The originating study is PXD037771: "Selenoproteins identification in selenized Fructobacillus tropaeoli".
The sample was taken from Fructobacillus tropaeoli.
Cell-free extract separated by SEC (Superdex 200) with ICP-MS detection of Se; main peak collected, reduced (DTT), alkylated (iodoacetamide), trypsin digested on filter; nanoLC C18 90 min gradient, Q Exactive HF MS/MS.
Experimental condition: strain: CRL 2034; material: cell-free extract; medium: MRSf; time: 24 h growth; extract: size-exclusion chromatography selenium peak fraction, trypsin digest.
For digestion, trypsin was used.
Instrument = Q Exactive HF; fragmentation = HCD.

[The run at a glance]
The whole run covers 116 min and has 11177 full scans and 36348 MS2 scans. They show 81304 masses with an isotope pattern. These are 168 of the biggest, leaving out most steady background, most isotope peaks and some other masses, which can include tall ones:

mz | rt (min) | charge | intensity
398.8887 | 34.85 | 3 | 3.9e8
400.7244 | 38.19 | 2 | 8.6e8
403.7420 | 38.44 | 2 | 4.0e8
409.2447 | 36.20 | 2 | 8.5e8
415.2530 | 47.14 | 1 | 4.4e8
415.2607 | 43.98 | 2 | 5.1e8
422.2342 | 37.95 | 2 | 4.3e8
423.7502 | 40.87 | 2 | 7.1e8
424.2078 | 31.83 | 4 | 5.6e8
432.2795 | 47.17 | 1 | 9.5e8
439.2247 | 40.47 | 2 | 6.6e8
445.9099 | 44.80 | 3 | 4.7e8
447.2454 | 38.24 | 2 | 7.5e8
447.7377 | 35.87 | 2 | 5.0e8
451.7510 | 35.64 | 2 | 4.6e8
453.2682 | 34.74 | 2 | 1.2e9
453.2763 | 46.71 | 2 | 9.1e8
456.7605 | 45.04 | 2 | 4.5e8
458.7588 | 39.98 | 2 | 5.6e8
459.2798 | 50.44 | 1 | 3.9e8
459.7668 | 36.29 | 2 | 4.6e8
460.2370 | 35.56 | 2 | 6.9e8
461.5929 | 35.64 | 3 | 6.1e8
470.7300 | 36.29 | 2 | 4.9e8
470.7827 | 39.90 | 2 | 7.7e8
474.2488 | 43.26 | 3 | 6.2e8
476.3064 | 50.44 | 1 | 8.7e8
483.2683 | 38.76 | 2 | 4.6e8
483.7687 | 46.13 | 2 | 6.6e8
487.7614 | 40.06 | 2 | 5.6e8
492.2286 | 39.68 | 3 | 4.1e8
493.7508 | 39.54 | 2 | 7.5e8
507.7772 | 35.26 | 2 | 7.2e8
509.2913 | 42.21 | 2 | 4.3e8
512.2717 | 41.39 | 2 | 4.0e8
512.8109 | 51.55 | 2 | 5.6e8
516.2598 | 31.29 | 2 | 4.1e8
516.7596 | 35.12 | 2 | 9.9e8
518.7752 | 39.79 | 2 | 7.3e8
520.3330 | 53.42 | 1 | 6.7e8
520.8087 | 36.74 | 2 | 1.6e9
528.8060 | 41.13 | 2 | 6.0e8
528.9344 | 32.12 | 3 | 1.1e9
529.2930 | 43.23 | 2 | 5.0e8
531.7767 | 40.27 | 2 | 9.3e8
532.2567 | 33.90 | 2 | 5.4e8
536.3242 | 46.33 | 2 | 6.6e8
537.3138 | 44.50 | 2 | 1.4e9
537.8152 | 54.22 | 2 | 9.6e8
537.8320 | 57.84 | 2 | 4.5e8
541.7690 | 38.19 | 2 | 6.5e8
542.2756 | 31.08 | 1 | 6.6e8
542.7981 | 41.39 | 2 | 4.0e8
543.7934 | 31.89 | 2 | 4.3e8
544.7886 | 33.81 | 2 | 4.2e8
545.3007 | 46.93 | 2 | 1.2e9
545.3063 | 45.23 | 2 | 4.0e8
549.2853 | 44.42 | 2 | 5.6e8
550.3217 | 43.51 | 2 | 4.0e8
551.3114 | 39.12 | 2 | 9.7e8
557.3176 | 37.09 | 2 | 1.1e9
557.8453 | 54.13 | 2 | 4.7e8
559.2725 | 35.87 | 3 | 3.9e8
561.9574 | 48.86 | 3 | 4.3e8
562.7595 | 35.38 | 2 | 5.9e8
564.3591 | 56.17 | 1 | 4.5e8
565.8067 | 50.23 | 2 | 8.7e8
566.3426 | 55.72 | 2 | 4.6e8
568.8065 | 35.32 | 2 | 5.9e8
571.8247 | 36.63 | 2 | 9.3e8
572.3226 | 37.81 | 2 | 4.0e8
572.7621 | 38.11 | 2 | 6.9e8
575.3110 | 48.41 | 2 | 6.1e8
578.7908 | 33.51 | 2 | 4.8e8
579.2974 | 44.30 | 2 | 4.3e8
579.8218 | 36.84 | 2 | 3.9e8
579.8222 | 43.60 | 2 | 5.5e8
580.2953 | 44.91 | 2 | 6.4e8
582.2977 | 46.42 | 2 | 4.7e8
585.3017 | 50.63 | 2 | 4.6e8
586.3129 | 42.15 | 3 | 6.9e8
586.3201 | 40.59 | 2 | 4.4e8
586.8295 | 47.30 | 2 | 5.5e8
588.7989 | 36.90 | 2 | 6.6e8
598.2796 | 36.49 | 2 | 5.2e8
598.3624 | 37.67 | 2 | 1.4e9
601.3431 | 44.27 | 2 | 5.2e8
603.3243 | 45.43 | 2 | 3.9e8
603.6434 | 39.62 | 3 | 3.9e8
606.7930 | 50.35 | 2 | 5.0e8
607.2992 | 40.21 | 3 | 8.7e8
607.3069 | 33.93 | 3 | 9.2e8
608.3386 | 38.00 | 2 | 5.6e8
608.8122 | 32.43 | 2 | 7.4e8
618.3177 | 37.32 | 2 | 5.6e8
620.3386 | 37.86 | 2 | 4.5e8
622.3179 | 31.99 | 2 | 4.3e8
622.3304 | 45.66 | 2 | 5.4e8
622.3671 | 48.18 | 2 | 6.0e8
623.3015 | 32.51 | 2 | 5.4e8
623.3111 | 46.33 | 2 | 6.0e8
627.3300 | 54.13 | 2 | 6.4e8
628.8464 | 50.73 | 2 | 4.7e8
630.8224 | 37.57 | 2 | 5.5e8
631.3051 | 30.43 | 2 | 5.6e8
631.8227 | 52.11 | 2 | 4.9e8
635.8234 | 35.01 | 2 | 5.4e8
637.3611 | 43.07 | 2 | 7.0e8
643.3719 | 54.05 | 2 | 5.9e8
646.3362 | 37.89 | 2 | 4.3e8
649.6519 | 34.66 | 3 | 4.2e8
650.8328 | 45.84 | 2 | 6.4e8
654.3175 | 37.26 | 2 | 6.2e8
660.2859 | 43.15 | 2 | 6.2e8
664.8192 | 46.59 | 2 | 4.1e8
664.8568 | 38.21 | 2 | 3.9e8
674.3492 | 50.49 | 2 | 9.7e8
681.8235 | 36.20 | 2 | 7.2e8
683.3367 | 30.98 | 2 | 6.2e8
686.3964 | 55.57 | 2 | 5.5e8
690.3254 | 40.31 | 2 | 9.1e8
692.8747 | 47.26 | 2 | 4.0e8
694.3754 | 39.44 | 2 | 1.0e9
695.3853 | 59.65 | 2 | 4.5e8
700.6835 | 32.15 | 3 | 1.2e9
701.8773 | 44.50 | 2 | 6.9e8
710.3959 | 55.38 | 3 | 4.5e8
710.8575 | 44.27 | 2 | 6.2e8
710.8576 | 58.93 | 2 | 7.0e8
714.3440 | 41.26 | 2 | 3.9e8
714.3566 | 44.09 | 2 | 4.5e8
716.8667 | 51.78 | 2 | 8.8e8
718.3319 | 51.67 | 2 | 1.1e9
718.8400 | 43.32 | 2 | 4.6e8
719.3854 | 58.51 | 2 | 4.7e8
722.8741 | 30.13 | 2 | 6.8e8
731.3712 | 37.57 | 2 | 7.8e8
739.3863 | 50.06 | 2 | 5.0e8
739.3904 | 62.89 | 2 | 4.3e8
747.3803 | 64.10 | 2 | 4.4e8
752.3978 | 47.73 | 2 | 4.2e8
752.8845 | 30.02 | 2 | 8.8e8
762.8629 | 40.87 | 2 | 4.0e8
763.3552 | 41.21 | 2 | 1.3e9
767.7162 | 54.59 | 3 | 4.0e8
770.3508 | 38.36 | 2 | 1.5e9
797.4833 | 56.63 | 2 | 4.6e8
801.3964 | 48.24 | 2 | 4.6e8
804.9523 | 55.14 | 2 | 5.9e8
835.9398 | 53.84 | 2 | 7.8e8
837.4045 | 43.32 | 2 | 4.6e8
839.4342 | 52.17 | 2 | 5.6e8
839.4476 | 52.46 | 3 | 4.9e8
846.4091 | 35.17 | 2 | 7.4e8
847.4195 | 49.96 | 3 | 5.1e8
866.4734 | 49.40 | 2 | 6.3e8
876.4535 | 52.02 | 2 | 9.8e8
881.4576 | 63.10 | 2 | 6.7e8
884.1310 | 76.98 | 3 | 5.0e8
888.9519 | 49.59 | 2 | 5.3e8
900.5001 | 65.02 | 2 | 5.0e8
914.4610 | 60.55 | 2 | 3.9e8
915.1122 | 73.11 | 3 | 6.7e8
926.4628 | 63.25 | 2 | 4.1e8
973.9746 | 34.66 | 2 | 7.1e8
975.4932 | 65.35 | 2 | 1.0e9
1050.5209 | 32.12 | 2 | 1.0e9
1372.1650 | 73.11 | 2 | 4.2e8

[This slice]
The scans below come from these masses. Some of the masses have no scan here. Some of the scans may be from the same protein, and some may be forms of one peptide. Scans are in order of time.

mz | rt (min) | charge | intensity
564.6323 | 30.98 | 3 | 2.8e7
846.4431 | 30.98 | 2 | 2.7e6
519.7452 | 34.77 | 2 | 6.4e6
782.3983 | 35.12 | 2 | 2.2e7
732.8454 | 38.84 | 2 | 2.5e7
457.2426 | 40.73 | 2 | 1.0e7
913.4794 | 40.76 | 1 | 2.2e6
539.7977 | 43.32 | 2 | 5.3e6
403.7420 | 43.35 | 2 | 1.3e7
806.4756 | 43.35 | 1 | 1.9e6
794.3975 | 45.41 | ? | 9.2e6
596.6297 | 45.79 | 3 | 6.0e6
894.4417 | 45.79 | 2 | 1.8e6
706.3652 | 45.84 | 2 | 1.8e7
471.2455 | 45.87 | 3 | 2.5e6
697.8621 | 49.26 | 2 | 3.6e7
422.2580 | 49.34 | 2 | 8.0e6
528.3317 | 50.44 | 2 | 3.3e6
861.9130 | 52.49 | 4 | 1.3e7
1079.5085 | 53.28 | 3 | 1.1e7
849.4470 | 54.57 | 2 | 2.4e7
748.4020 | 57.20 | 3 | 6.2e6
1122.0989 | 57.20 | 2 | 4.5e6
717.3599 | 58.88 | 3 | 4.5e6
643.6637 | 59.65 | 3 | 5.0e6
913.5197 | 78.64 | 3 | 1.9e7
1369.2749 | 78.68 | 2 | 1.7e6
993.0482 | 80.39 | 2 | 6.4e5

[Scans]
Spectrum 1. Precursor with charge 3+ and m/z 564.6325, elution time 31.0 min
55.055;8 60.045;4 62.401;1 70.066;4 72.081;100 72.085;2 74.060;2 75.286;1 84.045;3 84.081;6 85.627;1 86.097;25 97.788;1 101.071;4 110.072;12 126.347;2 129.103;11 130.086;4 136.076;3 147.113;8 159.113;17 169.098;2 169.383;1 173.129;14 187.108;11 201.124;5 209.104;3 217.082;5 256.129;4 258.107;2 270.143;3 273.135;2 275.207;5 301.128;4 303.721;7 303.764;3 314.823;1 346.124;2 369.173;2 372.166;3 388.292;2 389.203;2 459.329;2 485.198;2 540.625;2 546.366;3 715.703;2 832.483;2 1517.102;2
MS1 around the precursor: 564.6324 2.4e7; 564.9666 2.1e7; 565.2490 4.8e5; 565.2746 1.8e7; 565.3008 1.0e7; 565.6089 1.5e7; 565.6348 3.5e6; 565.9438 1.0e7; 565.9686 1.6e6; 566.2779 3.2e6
Likeliest peptide: VSSITDEQSAQSALKK - fairly high
Source protein: Permease component NatB (NatB) (R53137_KAKDMLNK_01395, A0ABN9YXP1)
Assignments: y1 147.113, y1^2+ 74.060, y2 275.207, y3 388.292, y4 459.329, y5 546.366, y8 832.483, b2 187.108, y1-H2O 129.103, y1-NH3 130.086, b2-H2O 169.098, b3-H2O 256.129, a2 159.113, SI-CO internal 173.129, SI internal 201.124, TD internal 217.082, EQ internal 258.107, TDE internal 346.124, SSIT internal 389.203, S immonium 60.045, V immonium 72.081, E-H2O immonium 84.045, K-NH3 immonium 84.081, L/I immonium 86.097, Q immonium 101.071

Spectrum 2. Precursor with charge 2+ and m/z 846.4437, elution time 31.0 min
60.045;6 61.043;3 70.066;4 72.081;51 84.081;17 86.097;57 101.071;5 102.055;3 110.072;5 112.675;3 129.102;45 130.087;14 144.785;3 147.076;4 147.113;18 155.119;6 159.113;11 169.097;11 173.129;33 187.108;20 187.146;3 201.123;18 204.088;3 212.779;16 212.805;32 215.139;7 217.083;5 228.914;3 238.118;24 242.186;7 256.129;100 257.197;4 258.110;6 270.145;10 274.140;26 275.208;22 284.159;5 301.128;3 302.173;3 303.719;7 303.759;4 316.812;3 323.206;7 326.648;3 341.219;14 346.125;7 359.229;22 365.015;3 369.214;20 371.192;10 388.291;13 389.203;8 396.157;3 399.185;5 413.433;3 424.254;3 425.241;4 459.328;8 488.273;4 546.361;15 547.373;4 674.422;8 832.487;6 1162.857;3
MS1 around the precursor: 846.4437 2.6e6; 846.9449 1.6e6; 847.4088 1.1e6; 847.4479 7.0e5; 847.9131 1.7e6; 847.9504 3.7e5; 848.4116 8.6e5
The same neutral mass as scan 1, at another charge and at about the same time. The peaks in common include scan 1's b2, y1, y2, y3, y4, y5 and y8.
Likeliest peptide: VSSITDEQSAQSALKK - high
Source protein: Permease component NatB (NatB) (R53137_KAKDMLNK_01395, A0ABN9YXP1)
Assignments: y1 147.113, y2 275.208, y3 388.291, y4 459.328, y5 546.361, y6 674.422, y8 832.487, b2 187.108, b3 274.140, b5 488.273, y1-H2O 129.102, y1-NH3 130.087, y2-H2O 257.197, b2-H2O 169.097, b3-H2O 256.129, b4-H2O 369.214, a2 159.113, SI-CO internal 173.129, IT-CO internal 187.146, SI internal 201.123, IT internal 215.139, TD internal 217.083, LK internal 242.186, EQ internal 258.110, SIT-H2O internal 284.159, SIT internal 302.173, TDE internal 346.125, SSIT internal 389.203, S immonium 60.045, V immonium 72.081, K-NH3 immonium 84.081, L/I immonium 86.097, Q immonium 101.071, E immonium 102.055

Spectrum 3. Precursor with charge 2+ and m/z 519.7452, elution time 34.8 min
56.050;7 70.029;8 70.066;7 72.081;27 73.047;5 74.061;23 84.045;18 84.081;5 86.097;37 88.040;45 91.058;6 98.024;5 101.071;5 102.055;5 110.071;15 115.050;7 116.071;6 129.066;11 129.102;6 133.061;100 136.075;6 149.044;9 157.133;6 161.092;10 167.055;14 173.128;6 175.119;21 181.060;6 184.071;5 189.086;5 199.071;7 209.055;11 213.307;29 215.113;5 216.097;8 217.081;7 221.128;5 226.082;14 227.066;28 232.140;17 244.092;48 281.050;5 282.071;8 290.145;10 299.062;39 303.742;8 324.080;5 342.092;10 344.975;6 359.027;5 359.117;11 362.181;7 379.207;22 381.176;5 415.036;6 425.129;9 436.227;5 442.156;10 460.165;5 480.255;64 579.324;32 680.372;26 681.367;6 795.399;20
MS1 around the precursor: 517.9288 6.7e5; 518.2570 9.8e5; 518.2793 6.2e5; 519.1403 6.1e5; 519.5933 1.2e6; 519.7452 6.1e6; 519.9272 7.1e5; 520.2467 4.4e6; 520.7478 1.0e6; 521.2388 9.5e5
Likeliest peptide: DQDTVTFGR - high
Source protein: Acetyltransferase, GNAT family (FTRO_0040360, A0A3F3HEQ8)
Assignments: y1 175.119, y2 232.140, y3 379.207, y4 480.255, y5 579.324, y6 680.372, y7 795.399, b2 244.092, b3 359.117, b4 460.165, y2-NH3 215.113, y3-NH3 362.181, b2-H2O 226.082, b2-NH3 227.066, b3-NH3 342.092, b4-H2O 442.156, a1 88.040, a2 216.097, DT-CO internal 189.086, DT-H2O internal 199.071, DT internal 217.081, V immonium 72.081, T immonium 74.061, Q-NH3 immonium 84.045, Q immonium 101.071

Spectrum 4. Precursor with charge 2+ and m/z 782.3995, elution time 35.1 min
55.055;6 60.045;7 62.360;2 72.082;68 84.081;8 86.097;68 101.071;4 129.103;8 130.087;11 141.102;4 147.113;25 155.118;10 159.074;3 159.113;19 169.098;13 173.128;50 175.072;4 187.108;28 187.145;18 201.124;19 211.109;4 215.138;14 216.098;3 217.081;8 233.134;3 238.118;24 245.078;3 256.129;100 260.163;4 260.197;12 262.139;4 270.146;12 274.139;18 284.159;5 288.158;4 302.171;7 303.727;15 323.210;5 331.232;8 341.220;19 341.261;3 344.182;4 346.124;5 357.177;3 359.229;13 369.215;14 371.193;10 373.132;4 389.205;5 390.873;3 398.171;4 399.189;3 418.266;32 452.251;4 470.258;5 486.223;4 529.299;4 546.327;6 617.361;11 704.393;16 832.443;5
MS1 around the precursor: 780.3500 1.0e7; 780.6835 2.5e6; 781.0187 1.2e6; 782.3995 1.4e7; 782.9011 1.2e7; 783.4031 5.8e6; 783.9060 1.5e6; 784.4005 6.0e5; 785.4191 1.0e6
Compared with scan 2, this peptide measures about 128.09 Da lighter. Shared peaks include scan 2's b2, b3 and y1. Moved by the same mass: that scan's y3 to 260.197 (y2 here), y4 to 331.232 (y3 here), y5 to 418.266 (y4 here), y6 to 546.327 (y5 here), y8 to 704.393 (y7 here).
Likeliest peptide: VSSITDEQSAQSALK - high
Source protein: Permease component NatB (NatB) (R53137_KAKDMLNK_01395, A0ABN9YXP1)
Assignments: y1 147.113, y2 260.197, y3 331.232, y4 418.266, y5 546.327, y6 617.361, y7 704.393, y8 832.443, b2 187.108, b3 274.139, y1-H2O 129.103, y1-NH3 130.087, y5-NH3 529.299, b2-H2O 169.098, b3-H2O 256.129, b4-H2O 369.215, b5-H2O 470.258, a2 159.113, SA internal 159.074, SI-CO internal 173.128, SS internal 175.072, IT-CO internal 187.145, SI internal 201.124, IT internal 215.138, QS internal 216.098, TD internal 217.081, DE internal 245.078, SSI-H2O internal 270.146, SIT-H2O internal 284.159, SSI internal 288.158, SIT internal 302.171, TDE internal 346.124, DEQ internal 373.132, SSIT internal 389.205, S immonium 60.045, V immonium 72.082, K-NH3 immonium 84.081, L/I immonium 86.097, Q immonium 101.071

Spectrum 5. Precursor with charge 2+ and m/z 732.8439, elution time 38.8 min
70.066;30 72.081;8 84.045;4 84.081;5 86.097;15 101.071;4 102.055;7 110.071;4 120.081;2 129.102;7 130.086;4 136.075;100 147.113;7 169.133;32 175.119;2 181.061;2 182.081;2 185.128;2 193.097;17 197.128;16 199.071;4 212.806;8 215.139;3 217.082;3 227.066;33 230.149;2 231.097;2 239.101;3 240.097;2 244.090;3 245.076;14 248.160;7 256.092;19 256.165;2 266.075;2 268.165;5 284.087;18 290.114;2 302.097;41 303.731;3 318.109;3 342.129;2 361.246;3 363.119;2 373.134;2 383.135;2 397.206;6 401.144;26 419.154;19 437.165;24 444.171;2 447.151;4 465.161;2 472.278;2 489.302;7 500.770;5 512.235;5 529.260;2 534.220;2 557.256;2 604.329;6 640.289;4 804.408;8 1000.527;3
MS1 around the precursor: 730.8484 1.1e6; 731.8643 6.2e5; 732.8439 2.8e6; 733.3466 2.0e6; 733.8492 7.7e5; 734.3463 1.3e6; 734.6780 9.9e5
Likeliest peptide: EDGYPVAEDQLTK - high
Source protein: Glycosyltransferase involved in cell wall bisynthesis (WcaA) (R53137_KAKDMLNK_00795, A0ABM9MUD7)
Assignments: y1 147.113, y2 248.160, y3 361.246, y4 489.302, y5 604.329, y7 804.408, y9 1000.527, y9^2+ 500.770, b2 245.076, b3 302.097, b4 465.161, y1-H2O 129.102, y1-NH3 130.086, y2-H2O 230.149, y4-NH3 472.278, b2-H2O 227.066, b3-H2O 284.087, b4-H2O 447.151, a1 102.055, a2 217.082, a4 437.165, PV-CO internal 169.133, PV internal 197.128, LT internal 215.139, DQ internal 244.090, PVA internal 268.165, EDQ internal 373.134, PVAE internal 397.206, AEDQ internal 444.171, PVAED internal 512.235, PVAEDQ internal 640.289, P immonium 70.066, V immonium 72.081, E-H2O immonium 84.045, K-NH3 immonium 84.081, L/I immonium 86.097, Q immonium 101.071, Y immonium 136.075

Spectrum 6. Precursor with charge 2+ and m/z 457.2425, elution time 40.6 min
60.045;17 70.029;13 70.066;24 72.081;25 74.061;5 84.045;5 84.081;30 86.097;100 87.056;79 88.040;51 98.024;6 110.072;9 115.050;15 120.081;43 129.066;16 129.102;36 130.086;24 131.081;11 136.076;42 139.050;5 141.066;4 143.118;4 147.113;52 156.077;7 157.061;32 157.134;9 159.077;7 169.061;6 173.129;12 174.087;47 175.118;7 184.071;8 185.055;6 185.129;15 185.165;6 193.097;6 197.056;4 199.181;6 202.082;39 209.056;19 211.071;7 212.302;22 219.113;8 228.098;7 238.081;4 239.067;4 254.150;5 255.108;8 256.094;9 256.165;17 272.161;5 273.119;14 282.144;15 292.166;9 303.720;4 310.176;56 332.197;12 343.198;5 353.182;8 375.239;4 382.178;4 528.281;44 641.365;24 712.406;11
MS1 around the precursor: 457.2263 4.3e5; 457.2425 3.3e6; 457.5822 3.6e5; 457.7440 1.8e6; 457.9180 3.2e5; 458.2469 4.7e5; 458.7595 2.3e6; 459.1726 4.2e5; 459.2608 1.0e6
Likeliest peptide: NSALAFYK - high
Source protein: Glycosyltransferase involved in cell wall bisynthesis (WcaA) (R53137_KAKDMLNK_00795, A0ABM9MUD7)
Assignments: y1 147.113, y2 310.176, y4 528.281, y5 641.365, y6 712.406, b2 202.082, b3 273.119, y1-H2O 129.102, y1-NH3 130.086, y2-H2O 292.166, b2-H2O 184.071, b2-NH3 185.055, b3-H2O 255.108, b3-NH3 256.094, a1 87.056, a2 174.087, SA-CO internal 131.081, SA-H2O internal 141.066, AL-CO internal 157.134, SA internal 159.077, AL internal 185.129, AF internal 219.113, SAL-H2O internal 254.150, ALA internal 256.165, SAL internal 272.161, LAF internal 332.197, SALA internal 343.198, AFY internal 382.178, S immonium 60.045, K-NH3 immonium 84.081, L/I immonium 86.097, F immonium 120.081, Y immonium 136.076

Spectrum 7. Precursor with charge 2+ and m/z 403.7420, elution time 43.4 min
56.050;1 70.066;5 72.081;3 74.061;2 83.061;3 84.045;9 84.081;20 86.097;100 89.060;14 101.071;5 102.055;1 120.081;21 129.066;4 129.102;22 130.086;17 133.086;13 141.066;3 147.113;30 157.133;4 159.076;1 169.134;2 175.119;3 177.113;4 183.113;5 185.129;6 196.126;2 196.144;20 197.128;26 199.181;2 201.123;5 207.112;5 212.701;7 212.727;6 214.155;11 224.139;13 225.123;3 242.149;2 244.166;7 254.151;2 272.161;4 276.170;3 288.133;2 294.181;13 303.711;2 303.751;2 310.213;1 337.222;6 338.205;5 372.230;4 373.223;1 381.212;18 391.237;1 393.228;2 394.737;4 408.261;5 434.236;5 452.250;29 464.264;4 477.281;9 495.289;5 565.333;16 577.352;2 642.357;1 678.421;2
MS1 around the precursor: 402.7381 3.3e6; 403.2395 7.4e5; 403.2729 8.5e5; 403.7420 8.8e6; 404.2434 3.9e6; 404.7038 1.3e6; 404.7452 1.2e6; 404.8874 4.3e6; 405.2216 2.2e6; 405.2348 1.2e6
Likeliest peptide: QLLASFK - high
Source protein: Permease component NatB (NatB) (R53137_KAKDMLNK_01395, A0ABN9YXP1)
Assignments: y1 147.113, y2 294.181, y3 381.212, y4 452.250, y5 565.333, y6 678.421, b2 242.149, y1-H2O 129.102, y1-NH3 130.086, y2-H2O 276.170, y4-H2O 434.236, b2-H2O 224.139, b2-NH3 225.123, b3-H2O 337.222, b3-NH3 338.205, b4-H2O 408.261, b5-H2O 495.289, b6-H2O 642.357, a1 101.071, a2 214.155, precursor-H2O^2+ 394.737, AS-H2O internal 141.066, LA-CO internal 157.133, AS internal 159.076, LA internal 185.129, LAS-H2O internal 254.151, LAS internal 272.161, Q-NH3 immonium 84.045, K-NH3 immonium 84.081, L/I immonium 86.097, F immonium 120.081

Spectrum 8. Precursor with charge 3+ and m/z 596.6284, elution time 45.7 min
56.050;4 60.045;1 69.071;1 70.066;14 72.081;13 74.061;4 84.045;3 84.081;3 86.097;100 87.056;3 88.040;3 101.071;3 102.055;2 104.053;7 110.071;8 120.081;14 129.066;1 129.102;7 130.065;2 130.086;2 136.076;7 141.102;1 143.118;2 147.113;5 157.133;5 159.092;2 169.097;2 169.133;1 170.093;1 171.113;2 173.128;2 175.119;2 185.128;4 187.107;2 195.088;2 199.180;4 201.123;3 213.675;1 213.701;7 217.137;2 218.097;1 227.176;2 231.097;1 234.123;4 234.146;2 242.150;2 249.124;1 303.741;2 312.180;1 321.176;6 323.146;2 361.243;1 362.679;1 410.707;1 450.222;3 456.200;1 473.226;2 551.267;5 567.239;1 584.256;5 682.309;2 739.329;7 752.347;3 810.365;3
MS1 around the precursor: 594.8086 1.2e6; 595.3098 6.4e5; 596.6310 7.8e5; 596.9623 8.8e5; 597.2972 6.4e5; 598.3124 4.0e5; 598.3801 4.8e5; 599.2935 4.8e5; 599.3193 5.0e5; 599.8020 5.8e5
Likeliest peptide: NFGHQPALLAGMTESSK - high
Source protein: Glycosyltransferase involved in cell wall bisynthesis (WcaA) (R53137_KAKDMLNK_00795, A0ABM9MUD7)
Assignments: y1 147.113, y1^2+ 74.061, y2 234.146, y3 321.176, y4 450.222, y5 551.267, y6 682.309, y7 739.329, y8 810.365, b4 456.200, b5 584.256, b7 752.347, y1-H2O 129.102, y1-NH3 130.086, a1 87.056, a2 234.123, AG internal 129.066, PA-CO internal 141.102, AL-CO internal 157.133, PA internal 169.097, AL internal 185.128, GH internal 195.088, LL-CO internal 199.180, LL internal 227.176, TE internal 231.097, LAG internal 242.150, GHQ internal 323.146, S immonium 60.045, P immonium 70.066, E-H2O immonium 84.045, K-NH3 immonium 84.081, L/I immonium 86.097, Q immonium 101.071, E immonium 102.055, M immonium 104.053, H immonium 110.071, F immonium 120.081

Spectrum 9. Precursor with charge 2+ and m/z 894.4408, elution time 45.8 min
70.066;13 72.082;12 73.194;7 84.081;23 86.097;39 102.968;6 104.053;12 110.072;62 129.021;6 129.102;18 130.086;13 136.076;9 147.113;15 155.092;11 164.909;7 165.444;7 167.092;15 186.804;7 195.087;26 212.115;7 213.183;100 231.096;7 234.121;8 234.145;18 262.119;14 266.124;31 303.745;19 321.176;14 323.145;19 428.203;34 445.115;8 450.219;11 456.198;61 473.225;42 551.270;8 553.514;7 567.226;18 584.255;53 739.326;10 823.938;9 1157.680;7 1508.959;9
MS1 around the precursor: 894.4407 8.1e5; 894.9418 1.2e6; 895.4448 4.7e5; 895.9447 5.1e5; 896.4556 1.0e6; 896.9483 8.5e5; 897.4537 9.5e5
Same neutral mass as scan 8, at another charge and at about the same time. Shared peaks include that scan's b4, b5, y1, y2, y3, y4, y5 and y7.
Likeliest peptide: NFGHQPALLAGMTESSK - high
Source protein: Glycosyltransferase involved in cell wall bisynthesis (WcaA) (R53137_KAKDMLNK_00795, A0ABM9MUD7)
Assignments: y1 147.113, y2 234.145, y3 321.176, y4 450.219, y5 551.270, y7 739.326, b2 262.119, b4 456.198, b5 584.255, y1-H2O 129.102, y1-NH3 130.086, b5-NH3 567.226, a2 234.121, a4 428.203, GH-CO internal 167.092, GH internal 195.087, TE internal 231.096, HQ internal 266.124, GHQ internal 323.145, P immonium 70.066, K-NH3 immonium 84.081, L/I immonium 86.097, M immonium 104.053, H immonium 110.072

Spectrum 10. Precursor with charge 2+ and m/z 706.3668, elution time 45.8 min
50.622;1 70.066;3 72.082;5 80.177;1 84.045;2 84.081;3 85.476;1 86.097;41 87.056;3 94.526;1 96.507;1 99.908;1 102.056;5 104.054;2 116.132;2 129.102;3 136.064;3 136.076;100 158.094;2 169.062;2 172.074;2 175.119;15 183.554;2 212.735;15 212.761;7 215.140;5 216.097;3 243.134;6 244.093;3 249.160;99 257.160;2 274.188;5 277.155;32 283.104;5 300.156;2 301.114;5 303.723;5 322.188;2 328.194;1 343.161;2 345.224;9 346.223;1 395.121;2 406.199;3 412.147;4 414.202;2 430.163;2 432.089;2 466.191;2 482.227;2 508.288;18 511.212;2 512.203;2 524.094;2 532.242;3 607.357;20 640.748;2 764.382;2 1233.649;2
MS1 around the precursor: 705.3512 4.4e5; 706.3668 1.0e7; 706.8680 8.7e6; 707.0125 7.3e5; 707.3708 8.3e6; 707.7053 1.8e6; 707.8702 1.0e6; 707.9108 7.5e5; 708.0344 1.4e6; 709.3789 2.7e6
Likeliest peptide: YLEGNEVVYAVR - high
Source protein: Glycosyltransferase involved in cell wall bisynthesis (WcaA) (R53137_KAKDMLNK_00795, A0ABM9MUD7)
Assignments: y1 175.119, y2 274.188, y3 345.224, y4 508.288, y5 607.357, b2 277.155, b3 406.199, y1-NH3 158.094, y2-NH3 257.160, y3-NH3 328.194, a2 249.160, GN internal 172.074, LE-CO internal 215.140, NE-CO internal 216.097, LE internal 243.134, NE internal 244.093, EGN-H2O internal 283.104, LEG internal 300.156, EGN internal 301.114, NEV internal 343.161, V immonium 72.082, E-H2O immonium 84.045, L/I immonium 86.097, N immonium 87.056, E immonium 102.056, Y immonium 136.076

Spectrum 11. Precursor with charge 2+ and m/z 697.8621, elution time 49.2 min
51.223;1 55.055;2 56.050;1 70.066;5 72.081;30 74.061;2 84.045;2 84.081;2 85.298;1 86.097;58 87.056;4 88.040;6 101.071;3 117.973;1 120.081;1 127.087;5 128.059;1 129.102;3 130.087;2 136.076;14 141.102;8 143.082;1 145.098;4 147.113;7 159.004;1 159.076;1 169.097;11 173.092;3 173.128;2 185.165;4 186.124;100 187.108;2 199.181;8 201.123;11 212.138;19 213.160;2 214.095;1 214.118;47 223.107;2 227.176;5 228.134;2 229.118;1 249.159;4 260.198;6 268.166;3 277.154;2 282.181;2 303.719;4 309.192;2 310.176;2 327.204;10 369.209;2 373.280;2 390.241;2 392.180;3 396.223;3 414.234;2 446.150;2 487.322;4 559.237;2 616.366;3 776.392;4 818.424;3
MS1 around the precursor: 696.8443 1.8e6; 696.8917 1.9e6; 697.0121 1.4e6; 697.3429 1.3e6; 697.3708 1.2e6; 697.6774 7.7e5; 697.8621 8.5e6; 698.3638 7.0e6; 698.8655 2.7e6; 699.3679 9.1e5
Likeliest peptide: NVLSYSDENILK - high
Source protein: Permease component NatB (NatB) (R53137_KAKDMLNK_01395, A0ABN9YXP1)
Assignments: y1 147.113, y2 260.198, y3 373.280, y4 487.322, y5 616.366, y7 818.424, b2 214.118, b3 327.204, b4 414.234, y1-H2O 129.102, y1-NH3 130.087, b3-H2O 309.192, b3-NH3 310.176, b4-H2O 396.223, a1 87.056, a2 186.124, LS-CO internal 173.128, VL-CO internal 185.165, IL-CO internal 199.181, LS internal 201.123, VL internal 213.160, IL internal 227.176, NI internal 228.134, SDEN internal 446.150, V immonium 72.081, E-H2O immonium 84.045, K-NH3 immonium 84.081, L/I immonium 86.097, D immonium 88.040, Y immonium 136.076

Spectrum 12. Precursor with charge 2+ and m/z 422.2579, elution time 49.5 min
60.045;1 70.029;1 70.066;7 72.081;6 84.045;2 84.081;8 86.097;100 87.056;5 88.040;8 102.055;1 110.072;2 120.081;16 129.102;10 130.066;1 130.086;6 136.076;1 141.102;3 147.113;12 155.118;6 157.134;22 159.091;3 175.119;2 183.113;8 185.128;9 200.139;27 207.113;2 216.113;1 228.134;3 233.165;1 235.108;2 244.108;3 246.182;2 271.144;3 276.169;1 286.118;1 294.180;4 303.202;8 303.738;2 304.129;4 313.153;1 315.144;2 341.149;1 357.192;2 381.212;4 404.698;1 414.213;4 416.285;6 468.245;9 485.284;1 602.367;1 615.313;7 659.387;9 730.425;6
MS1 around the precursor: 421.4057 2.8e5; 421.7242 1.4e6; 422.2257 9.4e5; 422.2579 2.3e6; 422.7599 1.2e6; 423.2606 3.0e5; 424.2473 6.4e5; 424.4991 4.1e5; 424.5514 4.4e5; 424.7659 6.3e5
Likeliest peptide: LAGWLGVK - high
Source protein: Glycosyltransferase involved in cell wall bisynthesis (WcaA) (R53137_KAKDMLNK_00795, A0ABM9MUD7)
Assignments: y1 147.113, y2 246.182, y3 303.202, y4 416.285, y5 602.367, y6 659.387, y7 730.425, b2 185.128, y1-H2O 129.102, y1-NH3 130.086, a2 157.134, GW-CO internal 216.113, GW internal 244.108, AGW internal 315.144, GWL internal 357.192, GWLG internal 414.213, V immonium 72.081, K-NH3 immonium 84.081, L/I immonium 86.097, W immonium 159.091

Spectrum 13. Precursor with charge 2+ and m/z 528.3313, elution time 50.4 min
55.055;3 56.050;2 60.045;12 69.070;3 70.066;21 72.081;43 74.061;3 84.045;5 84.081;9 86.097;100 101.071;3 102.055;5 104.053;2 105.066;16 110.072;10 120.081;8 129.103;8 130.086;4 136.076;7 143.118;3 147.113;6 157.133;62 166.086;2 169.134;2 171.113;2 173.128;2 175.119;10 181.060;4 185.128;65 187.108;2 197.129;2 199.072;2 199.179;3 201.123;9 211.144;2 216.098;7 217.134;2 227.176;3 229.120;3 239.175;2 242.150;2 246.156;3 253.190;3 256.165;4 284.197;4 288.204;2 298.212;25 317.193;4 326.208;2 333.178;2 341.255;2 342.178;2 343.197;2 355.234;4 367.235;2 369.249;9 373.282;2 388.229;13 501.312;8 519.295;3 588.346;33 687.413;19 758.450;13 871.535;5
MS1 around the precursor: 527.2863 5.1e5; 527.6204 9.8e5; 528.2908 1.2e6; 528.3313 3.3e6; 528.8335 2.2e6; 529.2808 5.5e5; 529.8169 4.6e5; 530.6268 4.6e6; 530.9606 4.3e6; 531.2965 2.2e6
Likeliest peptide: unknown

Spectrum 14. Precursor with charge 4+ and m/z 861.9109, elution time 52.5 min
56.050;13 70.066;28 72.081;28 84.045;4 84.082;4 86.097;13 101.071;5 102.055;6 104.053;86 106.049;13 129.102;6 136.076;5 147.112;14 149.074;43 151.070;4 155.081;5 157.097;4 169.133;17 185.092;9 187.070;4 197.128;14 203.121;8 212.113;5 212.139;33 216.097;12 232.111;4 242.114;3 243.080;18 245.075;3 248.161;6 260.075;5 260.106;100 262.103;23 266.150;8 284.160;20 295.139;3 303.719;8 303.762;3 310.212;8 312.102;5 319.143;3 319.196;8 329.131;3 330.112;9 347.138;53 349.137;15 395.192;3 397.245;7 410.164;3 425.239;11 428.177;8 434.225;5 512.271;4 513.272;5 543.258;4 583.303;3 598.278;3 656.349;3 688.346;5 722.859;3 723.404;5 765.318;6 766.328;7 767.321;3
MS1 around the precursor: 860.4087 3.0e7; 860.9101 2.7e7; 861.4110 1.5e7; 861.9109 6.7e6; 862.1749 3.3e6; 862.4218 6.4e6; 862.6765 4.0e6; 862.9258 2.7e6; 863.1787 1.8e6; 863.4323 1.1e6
Likeliest peptide: no peptide assigned

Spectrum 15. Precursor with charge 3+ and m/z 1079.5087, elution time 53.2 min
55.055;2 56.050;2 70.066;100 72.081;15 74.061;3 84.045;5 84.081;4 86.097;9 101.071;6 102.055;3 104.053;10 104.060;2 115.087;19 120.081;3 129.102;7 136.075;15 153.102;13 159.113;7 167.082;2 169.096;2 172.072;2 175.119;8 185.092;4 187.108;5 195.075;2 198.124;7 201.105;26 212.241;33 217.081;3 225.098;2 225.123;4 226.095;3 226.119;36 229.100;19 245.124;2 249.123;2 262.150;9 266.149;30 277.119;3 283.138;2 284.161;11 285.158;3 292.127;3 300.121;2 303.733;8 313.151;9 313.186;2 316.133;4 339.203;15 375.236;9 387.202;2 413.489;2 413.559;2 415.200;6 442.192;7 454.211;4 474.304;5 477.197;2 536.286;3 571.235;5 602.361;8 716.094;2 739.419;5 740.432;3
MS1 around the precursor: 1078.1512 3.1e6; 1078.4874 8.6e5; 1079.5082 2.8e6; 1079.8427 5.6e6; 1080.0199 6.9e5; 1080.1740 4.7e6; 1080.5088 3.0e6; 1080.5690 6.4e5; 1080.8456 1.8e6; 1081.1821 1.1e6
Likeliest peptide: VSPMPQSEETETPSYETDYQVVHQVISR - fairly high
Source protein: Glycosyltransferase involved in cell wall bisynthesis (WcaA) (R53137_KAKDMLNK_00795, A0ABM9MUD7)
Assignments: y1 175.119, y2 262.150, y3 375.236, y4 474.304, y5 602.361, y6 739.419, b2 187.108, b3 284.161, b4 415.200, y2-NH3 245.124, b2-H2O 169.096, b3-H2O 266.149, a2 159.113, SP-H2O internal 167.082, SP internal 185.092, PQ-CO internal 198.124, PM-CO internal 201.105, SE internal 217.081, PQ internal 226.119, PM internal 229.100, YQ internal 292.127, PQS internal 313.151, SPM internal 316.133, PQSE internal 442.192, PMPQ internal 454.211, PSYE internal 477.197, PQSEE internal 571.235, P immonium 70.066, V immonium 72.081, T immonium 74.061, E-H2O immonium 84.045, L/I immonium 86.097, Q immonium 101.071, E immonium 102.055, M immonium 104.053, Y immonium 136.075

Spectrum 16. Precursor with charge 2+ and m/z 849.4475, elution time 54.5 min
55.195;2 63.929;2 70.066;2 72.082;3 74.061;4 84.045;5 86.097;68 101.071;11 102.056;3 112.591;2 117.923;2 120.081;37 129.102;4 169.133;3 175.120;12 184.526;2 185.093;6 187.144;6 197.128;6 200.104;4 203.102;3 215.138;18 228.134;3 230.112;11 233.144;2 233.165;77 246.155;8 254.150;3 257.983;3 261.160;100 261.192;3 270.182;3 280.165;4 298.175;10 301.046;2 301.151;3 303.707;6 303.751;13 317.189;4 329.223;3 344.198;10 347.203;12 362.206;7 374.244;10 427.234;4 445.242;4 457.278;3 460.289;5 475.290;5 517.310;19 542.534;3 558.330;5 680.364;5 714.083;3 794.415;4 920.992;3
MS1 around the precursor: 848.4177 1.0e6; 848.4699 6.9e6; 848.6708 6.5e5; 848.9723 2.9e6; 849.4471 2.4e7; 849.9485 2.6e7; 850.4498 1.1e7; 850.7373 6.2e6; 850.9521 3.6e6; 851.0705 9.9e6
Likeliest peptide: LFLTTQAENYGLTAR - high
Source protein: Permease component NatB (NatB) (R53137_KAKDMLNK_01395, A0ABN9YXP1)
Assignments: y1 175.120, y2 246.155, y3 347.203, y4 460.289, y5 517.310, y6 680.364, y7 794.415, b2 261.160, b3 374.244, b4 475.290, b4-H2O 457.278, b5-H2O 558.330, a2 233.165, TT-H2O internal 185.093, LT-CO internal 187.144, LT-H2O internal 197.128, QA internal 200.104, TT internal 203.102, LT internal 215.138, TQ internal 230.112, TQA internal 301.151, FLT-H2O internal 344.198, FLT internal 362.206, T immonium 74.061, E-H2O immonium 84.045, L/I immonium 86.097, Q immonium 101.071, E immonium 102.056, F immonium 120.081

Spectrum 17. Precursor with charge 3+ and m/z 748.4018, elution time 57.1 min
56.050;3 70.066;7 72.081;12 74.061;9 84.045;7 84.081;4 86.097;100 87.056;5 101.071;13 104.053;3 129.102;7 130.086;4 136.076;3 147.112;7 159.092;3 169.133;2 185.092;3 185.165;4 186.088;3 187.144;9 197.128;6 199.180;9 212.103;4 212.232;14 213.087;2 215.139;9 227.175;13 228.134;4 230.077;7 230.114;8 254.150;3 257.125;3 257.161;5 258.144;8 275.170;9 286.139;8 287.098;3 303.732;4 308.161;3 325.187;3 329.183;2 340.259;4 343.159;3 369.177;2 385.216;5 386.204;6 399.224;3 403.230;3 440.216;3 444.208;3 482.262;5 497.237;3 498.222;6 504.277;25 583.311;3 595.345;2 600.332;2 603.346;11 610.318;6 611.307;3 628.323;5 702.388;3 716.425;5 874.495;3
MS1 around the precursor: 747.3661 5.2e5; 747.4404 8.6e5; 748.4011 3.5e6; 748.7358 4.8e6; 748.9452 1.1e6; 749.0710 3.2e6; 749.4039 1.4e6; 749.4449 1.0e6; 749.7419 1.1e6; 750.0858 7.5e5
Likeliest peptide: QTIDGILTLNDGQGTLVTQQK - fairly high
Source protein: Permease component NatB (NatB) (R53137_KAKDMLNK_01395, A0ABN9YXP1)
Assignments: y1 147.112, y1^2+ 74.061, y2 275.170, y3 403.230, y4 504.277, y5 603.346, y6 716.425, y8 874.495, b2 230.114, b6 628.323, y1-H2O 129.102, y1-NH3 130.086, y2-H2O 257.161, y2-NH3 258.144, y3-H2O 385.216, y3-NH3 386.204, b2-H2O 212.103, b2-NH3 213.087, b3-H2O 325.187, b4-H2O 440.216, b5-H2O 497.237, b5-NH3 498.222, b6-H2O 610.318, b6-NH3 611.307, a1 101.071, a6 600.332, GQ internal 186.088, TI-CO internal 187.144, TI-H2O internal 197.128, IL-CO internal 199.180, TI internal 215.139, IL internal 227.175, LN internal 228.134, ND internal 230.077, QQ internal 257.125, IDG internal 286.139, NDG internal 287.098, TLN internal 329.183, LND internal 343.159, IDGI internal 399.224, TLND internal 444.208, V immonium 72.081, Q-NH3 immonium 84.045, K-NH3 immonium 84.081, L/I immonium 86.097, N immonium 87.056

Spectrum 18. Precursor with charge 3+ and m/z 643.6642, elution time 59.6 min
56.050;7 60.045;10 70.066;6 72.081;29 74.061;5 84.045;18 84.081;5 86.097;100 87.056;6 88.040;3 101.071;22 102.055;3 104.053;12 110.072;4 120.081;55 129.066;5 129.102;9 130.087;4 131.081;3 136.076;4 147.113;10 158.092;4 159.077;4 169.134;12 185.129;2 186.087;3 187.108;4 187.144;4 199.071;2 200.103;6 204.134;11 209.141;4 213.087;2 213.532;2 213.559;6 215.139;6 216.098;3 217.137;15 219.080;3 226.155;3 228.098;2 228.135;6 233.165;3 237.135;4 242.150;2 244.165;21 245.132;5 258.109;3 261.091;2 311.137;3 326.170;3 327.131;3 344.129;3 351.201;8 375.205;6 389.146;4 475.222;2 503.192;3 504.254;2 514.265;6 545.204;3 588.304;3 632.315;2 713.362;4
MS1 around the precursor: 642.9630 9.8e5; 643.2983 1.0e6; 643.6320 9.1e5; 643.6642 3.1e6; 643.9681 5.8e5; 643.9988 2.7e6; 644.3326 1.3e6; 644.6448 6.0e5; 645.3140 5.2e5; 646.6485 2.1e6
Likeliest peptide: IMETLLAASSAQAQYFGK - fairly high
Source protein: Permease component NatB (NatB) (R53137_KAKDMLNK_01395, A0ABN9YXP1)
Assignments: y1 147.113, y1^2+ 74.061, y2 204.134, y3 351.201, y4 514.265, y6 713.362, b2 245.132, b4 475.222, b5 588.304, y1-H2O 129.102, y1-NH3 130.087, y2-NH3 187.108, a2 217.137, AS-CO internal 131.081, AS internal 159.077, LA internal 185.129, TL-CO internal 187.144, AQ internal 200.103, TL internal 215.139, ME internal 261.091, YF internal 311.137, S immonium 60.045, E-H2O immonium 84.045, K-NH3 immonium 84.081, L/I immonium 86.097, Q immonium 101.071, E immonium 102.055, M immonium 104.053, F immonium 120.081, Y immonium 136.076

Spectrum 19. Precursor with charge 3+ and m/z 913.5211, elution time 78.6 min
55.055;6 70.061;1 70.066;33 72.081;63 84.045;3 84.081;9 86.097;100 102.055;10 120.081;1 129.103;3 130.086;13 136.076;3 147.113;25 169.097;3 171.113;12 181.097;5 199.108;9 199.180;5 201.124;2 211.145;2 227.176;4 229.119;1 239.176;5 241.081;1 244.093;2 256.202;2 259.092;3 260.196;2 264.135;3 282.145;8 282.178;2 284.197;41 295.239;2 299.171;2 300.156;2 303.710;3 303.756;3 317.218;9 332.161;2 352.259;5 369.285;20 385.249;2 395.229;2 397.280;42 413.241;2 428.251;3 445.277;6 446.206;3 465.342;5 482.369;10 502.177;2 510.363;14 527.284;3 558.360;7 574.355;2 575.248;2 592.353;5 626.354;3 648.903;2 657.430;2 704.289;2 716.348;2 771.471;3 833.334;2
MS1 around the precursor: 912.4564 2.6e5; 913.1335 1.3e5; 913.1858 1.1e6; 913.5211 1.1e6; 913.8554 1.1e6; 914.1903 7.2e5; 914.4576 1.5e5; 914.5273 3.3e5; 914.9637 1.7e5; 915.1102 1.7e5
Likeliest peptide: LGLILPAYNEEEVLPTTLNVLQGIK via the M+1 peak - high
Source protein: Glycosyltransferase involved in cell wall bisynthesis (WcaA) (R53137_KAKDMLNK_00795, A0ABM9MUD7)
Assignments: y1 147.113, y2 260.196, y3 317.218, y4 445.277, y5 558.360, y6 657.430, y7 771.471, y11^2+ 592.353, y12^2+ 648.903, b2 171.113, b3 284.197, b4 397.280, b5 510.363, y1-H2O 129.103, y1-NH3 130.086, y4-NH3 428.251, a3 256.202, a4 369.285, a5 482.369, PA internal 169.097, PT-H2O internal 181.097, PT internal 199.108, LI-CO internal 199.180, EV-CO internal 201.124, LP internal 211.145, LI internal 227.176, EV internal 229.119, EE-H2O internal 241.081, NE internal 244.093, EE internal 259.092, PTT-H2O internal 282.145, LQG internal 299.171, PTT internal 300.156, PAY internal 332.161, LPTT internal 413.241, PAYN internal 446.206, NEEE internal 502.177, PTTLN internal 527.284, PAYNE internal 575.248, PTTLNV internal 626.354, PAYNEE internal 704.289, P immonium 70.066, V immonium 72.081, E-H2O immonium 84.045, K-NH3 immonium 84.081, L/I immonium 86.097, E immonium 102.055, Y immonium 136.076

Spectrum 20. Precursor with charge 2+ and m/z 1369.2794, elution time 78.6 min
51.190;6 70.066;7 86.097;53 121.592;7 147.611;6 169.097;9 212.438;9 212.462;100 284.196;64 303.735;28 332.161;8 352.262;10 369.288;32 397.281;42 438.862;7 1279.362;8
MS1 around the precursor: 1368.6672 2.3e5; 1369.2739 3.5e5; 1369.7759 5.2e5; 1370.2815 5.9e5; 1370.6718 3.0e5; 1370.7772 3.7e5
Likeliest peptide: LGLILPAYNEEEVLPTTLNVLQGIK - low
Source protein: Glycosyltransferase involved in cell wall bisynthesis (WcaA) (R53137_KAKDMLNK_00795, A0ABM9MUD7), if the peptide is right
Assignments: b3 284.196, b4 397.281, a4 369.288, PA internal 169.097, PAY internal 332.161, P immonium 70.066, L/I immonium 86.097

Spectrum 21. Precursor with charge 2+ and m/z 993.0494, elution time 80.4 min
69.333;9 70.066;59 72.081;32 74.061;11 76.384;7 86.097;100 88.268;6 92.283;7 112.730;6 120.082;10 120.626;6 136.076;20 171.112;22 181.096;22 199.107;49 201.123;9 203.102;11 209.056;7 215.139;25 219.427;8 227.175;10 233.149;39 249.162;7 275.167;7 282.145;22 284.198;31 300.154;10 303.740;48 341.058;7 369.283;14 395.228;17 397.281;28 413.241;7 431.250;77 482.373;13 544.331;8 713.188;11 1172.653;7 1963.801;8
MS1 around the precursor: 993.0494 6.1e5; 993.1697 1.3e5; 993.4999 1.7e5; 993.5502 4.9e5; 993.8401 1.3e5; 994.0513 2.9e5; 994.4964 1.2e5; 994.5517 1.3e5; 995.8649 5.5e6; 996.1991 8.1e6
Likeliest peptide: LGLILPAYNEEEVLPTTL - fairly high
Source protein: Glycosyltransferase involved in cell wall bisynthesis (WcaA) (R53137_KAKDMLNK_00795, A0ABM9MUD7)
Assignments: y2 233.149, y4 431.250, y5 544.331, b2 171.112, b3 284.198, b4 397.281, y2-H2O 215.139, y4-H2O 413.241, a4 369.283, PT-H2O internal 181.096, PT internal 199.107, TT internal 203.102, LI internal 227.175, PTT-H2O internal 282.145, PTT internal 300.154, P immonium 70.066, V immonium 72.081, T immonium 74.061, L/I immonium 86.097, Y immonium 136.076

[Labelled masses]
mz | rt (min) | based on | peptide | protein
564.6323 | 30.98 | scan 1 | VSSITDEQSAQSALKK | Permease component NatB (NatB) (A0ABN9YXP1)
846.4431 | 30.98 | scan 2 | VSSITDEQSAQSALKK | Permease component NatB (NatB) (A0ABN9YXP1)
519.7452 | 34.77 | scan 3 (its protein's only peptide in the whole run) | DQDTVTFGR | Acetyltransferase, GNAT family (A0A3F3HEQ8) (rests on one peptide)
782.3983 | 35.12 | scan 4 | VSSITDEQSAQSALK | Permease component NatB (NatB) (A0ABN9YXP1)
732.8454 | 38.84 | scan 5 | EDGYPVAEDQLTK | Glycosyltransferase involved in cell wall bisynthesis (WcaA) (A0ABM9MUD7)
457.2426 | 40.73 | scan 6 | NSALAFYK | Glycosyltransferase involved in cell wall bisynthesis (WcaA) (A0ABM9MUD7)
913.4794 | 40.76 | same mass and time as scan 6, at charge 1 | NSALAFYK | Glycosyltransferase involved in cell wall bisynthesis (WcaA) (A0ABM9MUD7)
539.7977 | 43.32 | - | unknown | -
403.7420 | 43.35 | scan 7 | QLLASFK | Permease component NatB (NatB) (A0ABN9YXP1)
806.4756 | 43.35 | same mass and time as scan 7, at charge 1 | QLLASFK | Permease component NatB (NatB) (A0ABN9YXP1)
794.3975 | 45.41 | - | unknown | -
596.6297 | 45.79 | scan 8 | NFGHQPALLAGMTESSK | Glycosyltransferase involved in cell wall bisynthesis (WcaA) (A0ABM9MUD7)
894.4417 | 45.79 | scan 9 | NFGHQPALLAGMTESSK | Glycosyltransferase involved in cell wall bisynthesis (WcaA) (A0ABM9MUD7)
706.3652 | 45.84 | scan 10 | YLEGNEVVYAVR | Glycosyltransferase involved in cell wall bisynthesis (WcaA) (A0ABM9MUD7)
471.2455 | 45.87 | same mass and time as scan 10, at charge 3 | YLEGNEVVYAVR | Glycosyltransferase involved in cell wall bisynthesis (WcaA) (A0ABM9MUD7)
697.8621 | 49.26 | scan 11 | NVLSYSDENILK | Permease component NatB (NatB) (A0ABN9YXP1)
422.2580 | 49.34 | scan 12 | LAGWLGVK | Glycosyltransferase involved in cell wall bisynthesis (WcaA) (A0ABM9MUD7)
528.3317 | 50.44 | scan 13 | unknown | -
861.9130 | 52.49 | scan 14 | unknown | -
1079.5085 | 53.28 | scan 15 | VSPMPQSEETETPSYETDYQVVHQVISR | Glycosyltransferase involved in cell wall bisynthesis (WcaA) (A0ABM9MUD7)
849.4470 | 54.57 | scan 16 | LFLTTQAENYGLTAR | Permease component NatB (NatB) (A0ABN9YXP1)
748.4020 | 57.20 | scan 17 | QTIDGILTLNDGQGTLVTQQK | Permease component NatB (NatB) (A0ABN9YXP1)
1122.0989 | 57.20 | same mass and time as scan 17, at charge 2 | QTIDGILTLNDGQGTLVTQQK | Permease component NatB (NatB) (A0ABN9YXP1)
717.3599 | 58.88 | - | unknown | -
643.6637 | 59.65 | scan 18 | IMETLLAASSAQAQYFGK | Permease component NatB (NatB) (A0ABN9YXP1)
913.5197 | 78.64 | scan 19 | LGLILPAYNEEEVLPTTLNVLQGIK via the M+1 peak | Glycosyltransferase involved in cell wall bisynthesis (WcaA) (A0ABM9MUD7)
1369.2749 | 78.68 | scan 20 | LGLILPAYNEEEVLPTTLNVLQGIK (uncertain) | Glycosyltransferase involved in cell wall bisynthesis (WcaA) (A0ABM9MUD7), if the peptide is right
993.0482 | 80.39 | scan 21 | LGLILPAYNEEEVLPTTL | Glycosyltransferase involved in cell wall bisynthesis (WcaA) (A0ABM9MUD7)

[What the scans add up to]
- Scans 1, 2, 4, 7, 11, 16, 17 and 18: 7 peptides of Permease component NatB (NatB) (R53137_KAKDMLNK_01395, A0ABN9YXP1). These scans cover residues 77-113, 129-143, 208-225 and 387-405 of its 407 residues.
- Scans 5, 6, 8, 9, 10, 12, 15, 19 and 21: 8 peptides of Glycosyltransferase involved in cell wall bisynthesis (WcaA) (R53137_KAKDMLNK_00795, A0ABM9MUD7). These scans cover residues 10-34, 82-98, 124-135, 147-162 and 317-357 of its 357 residues. Scan 20 may belong here too.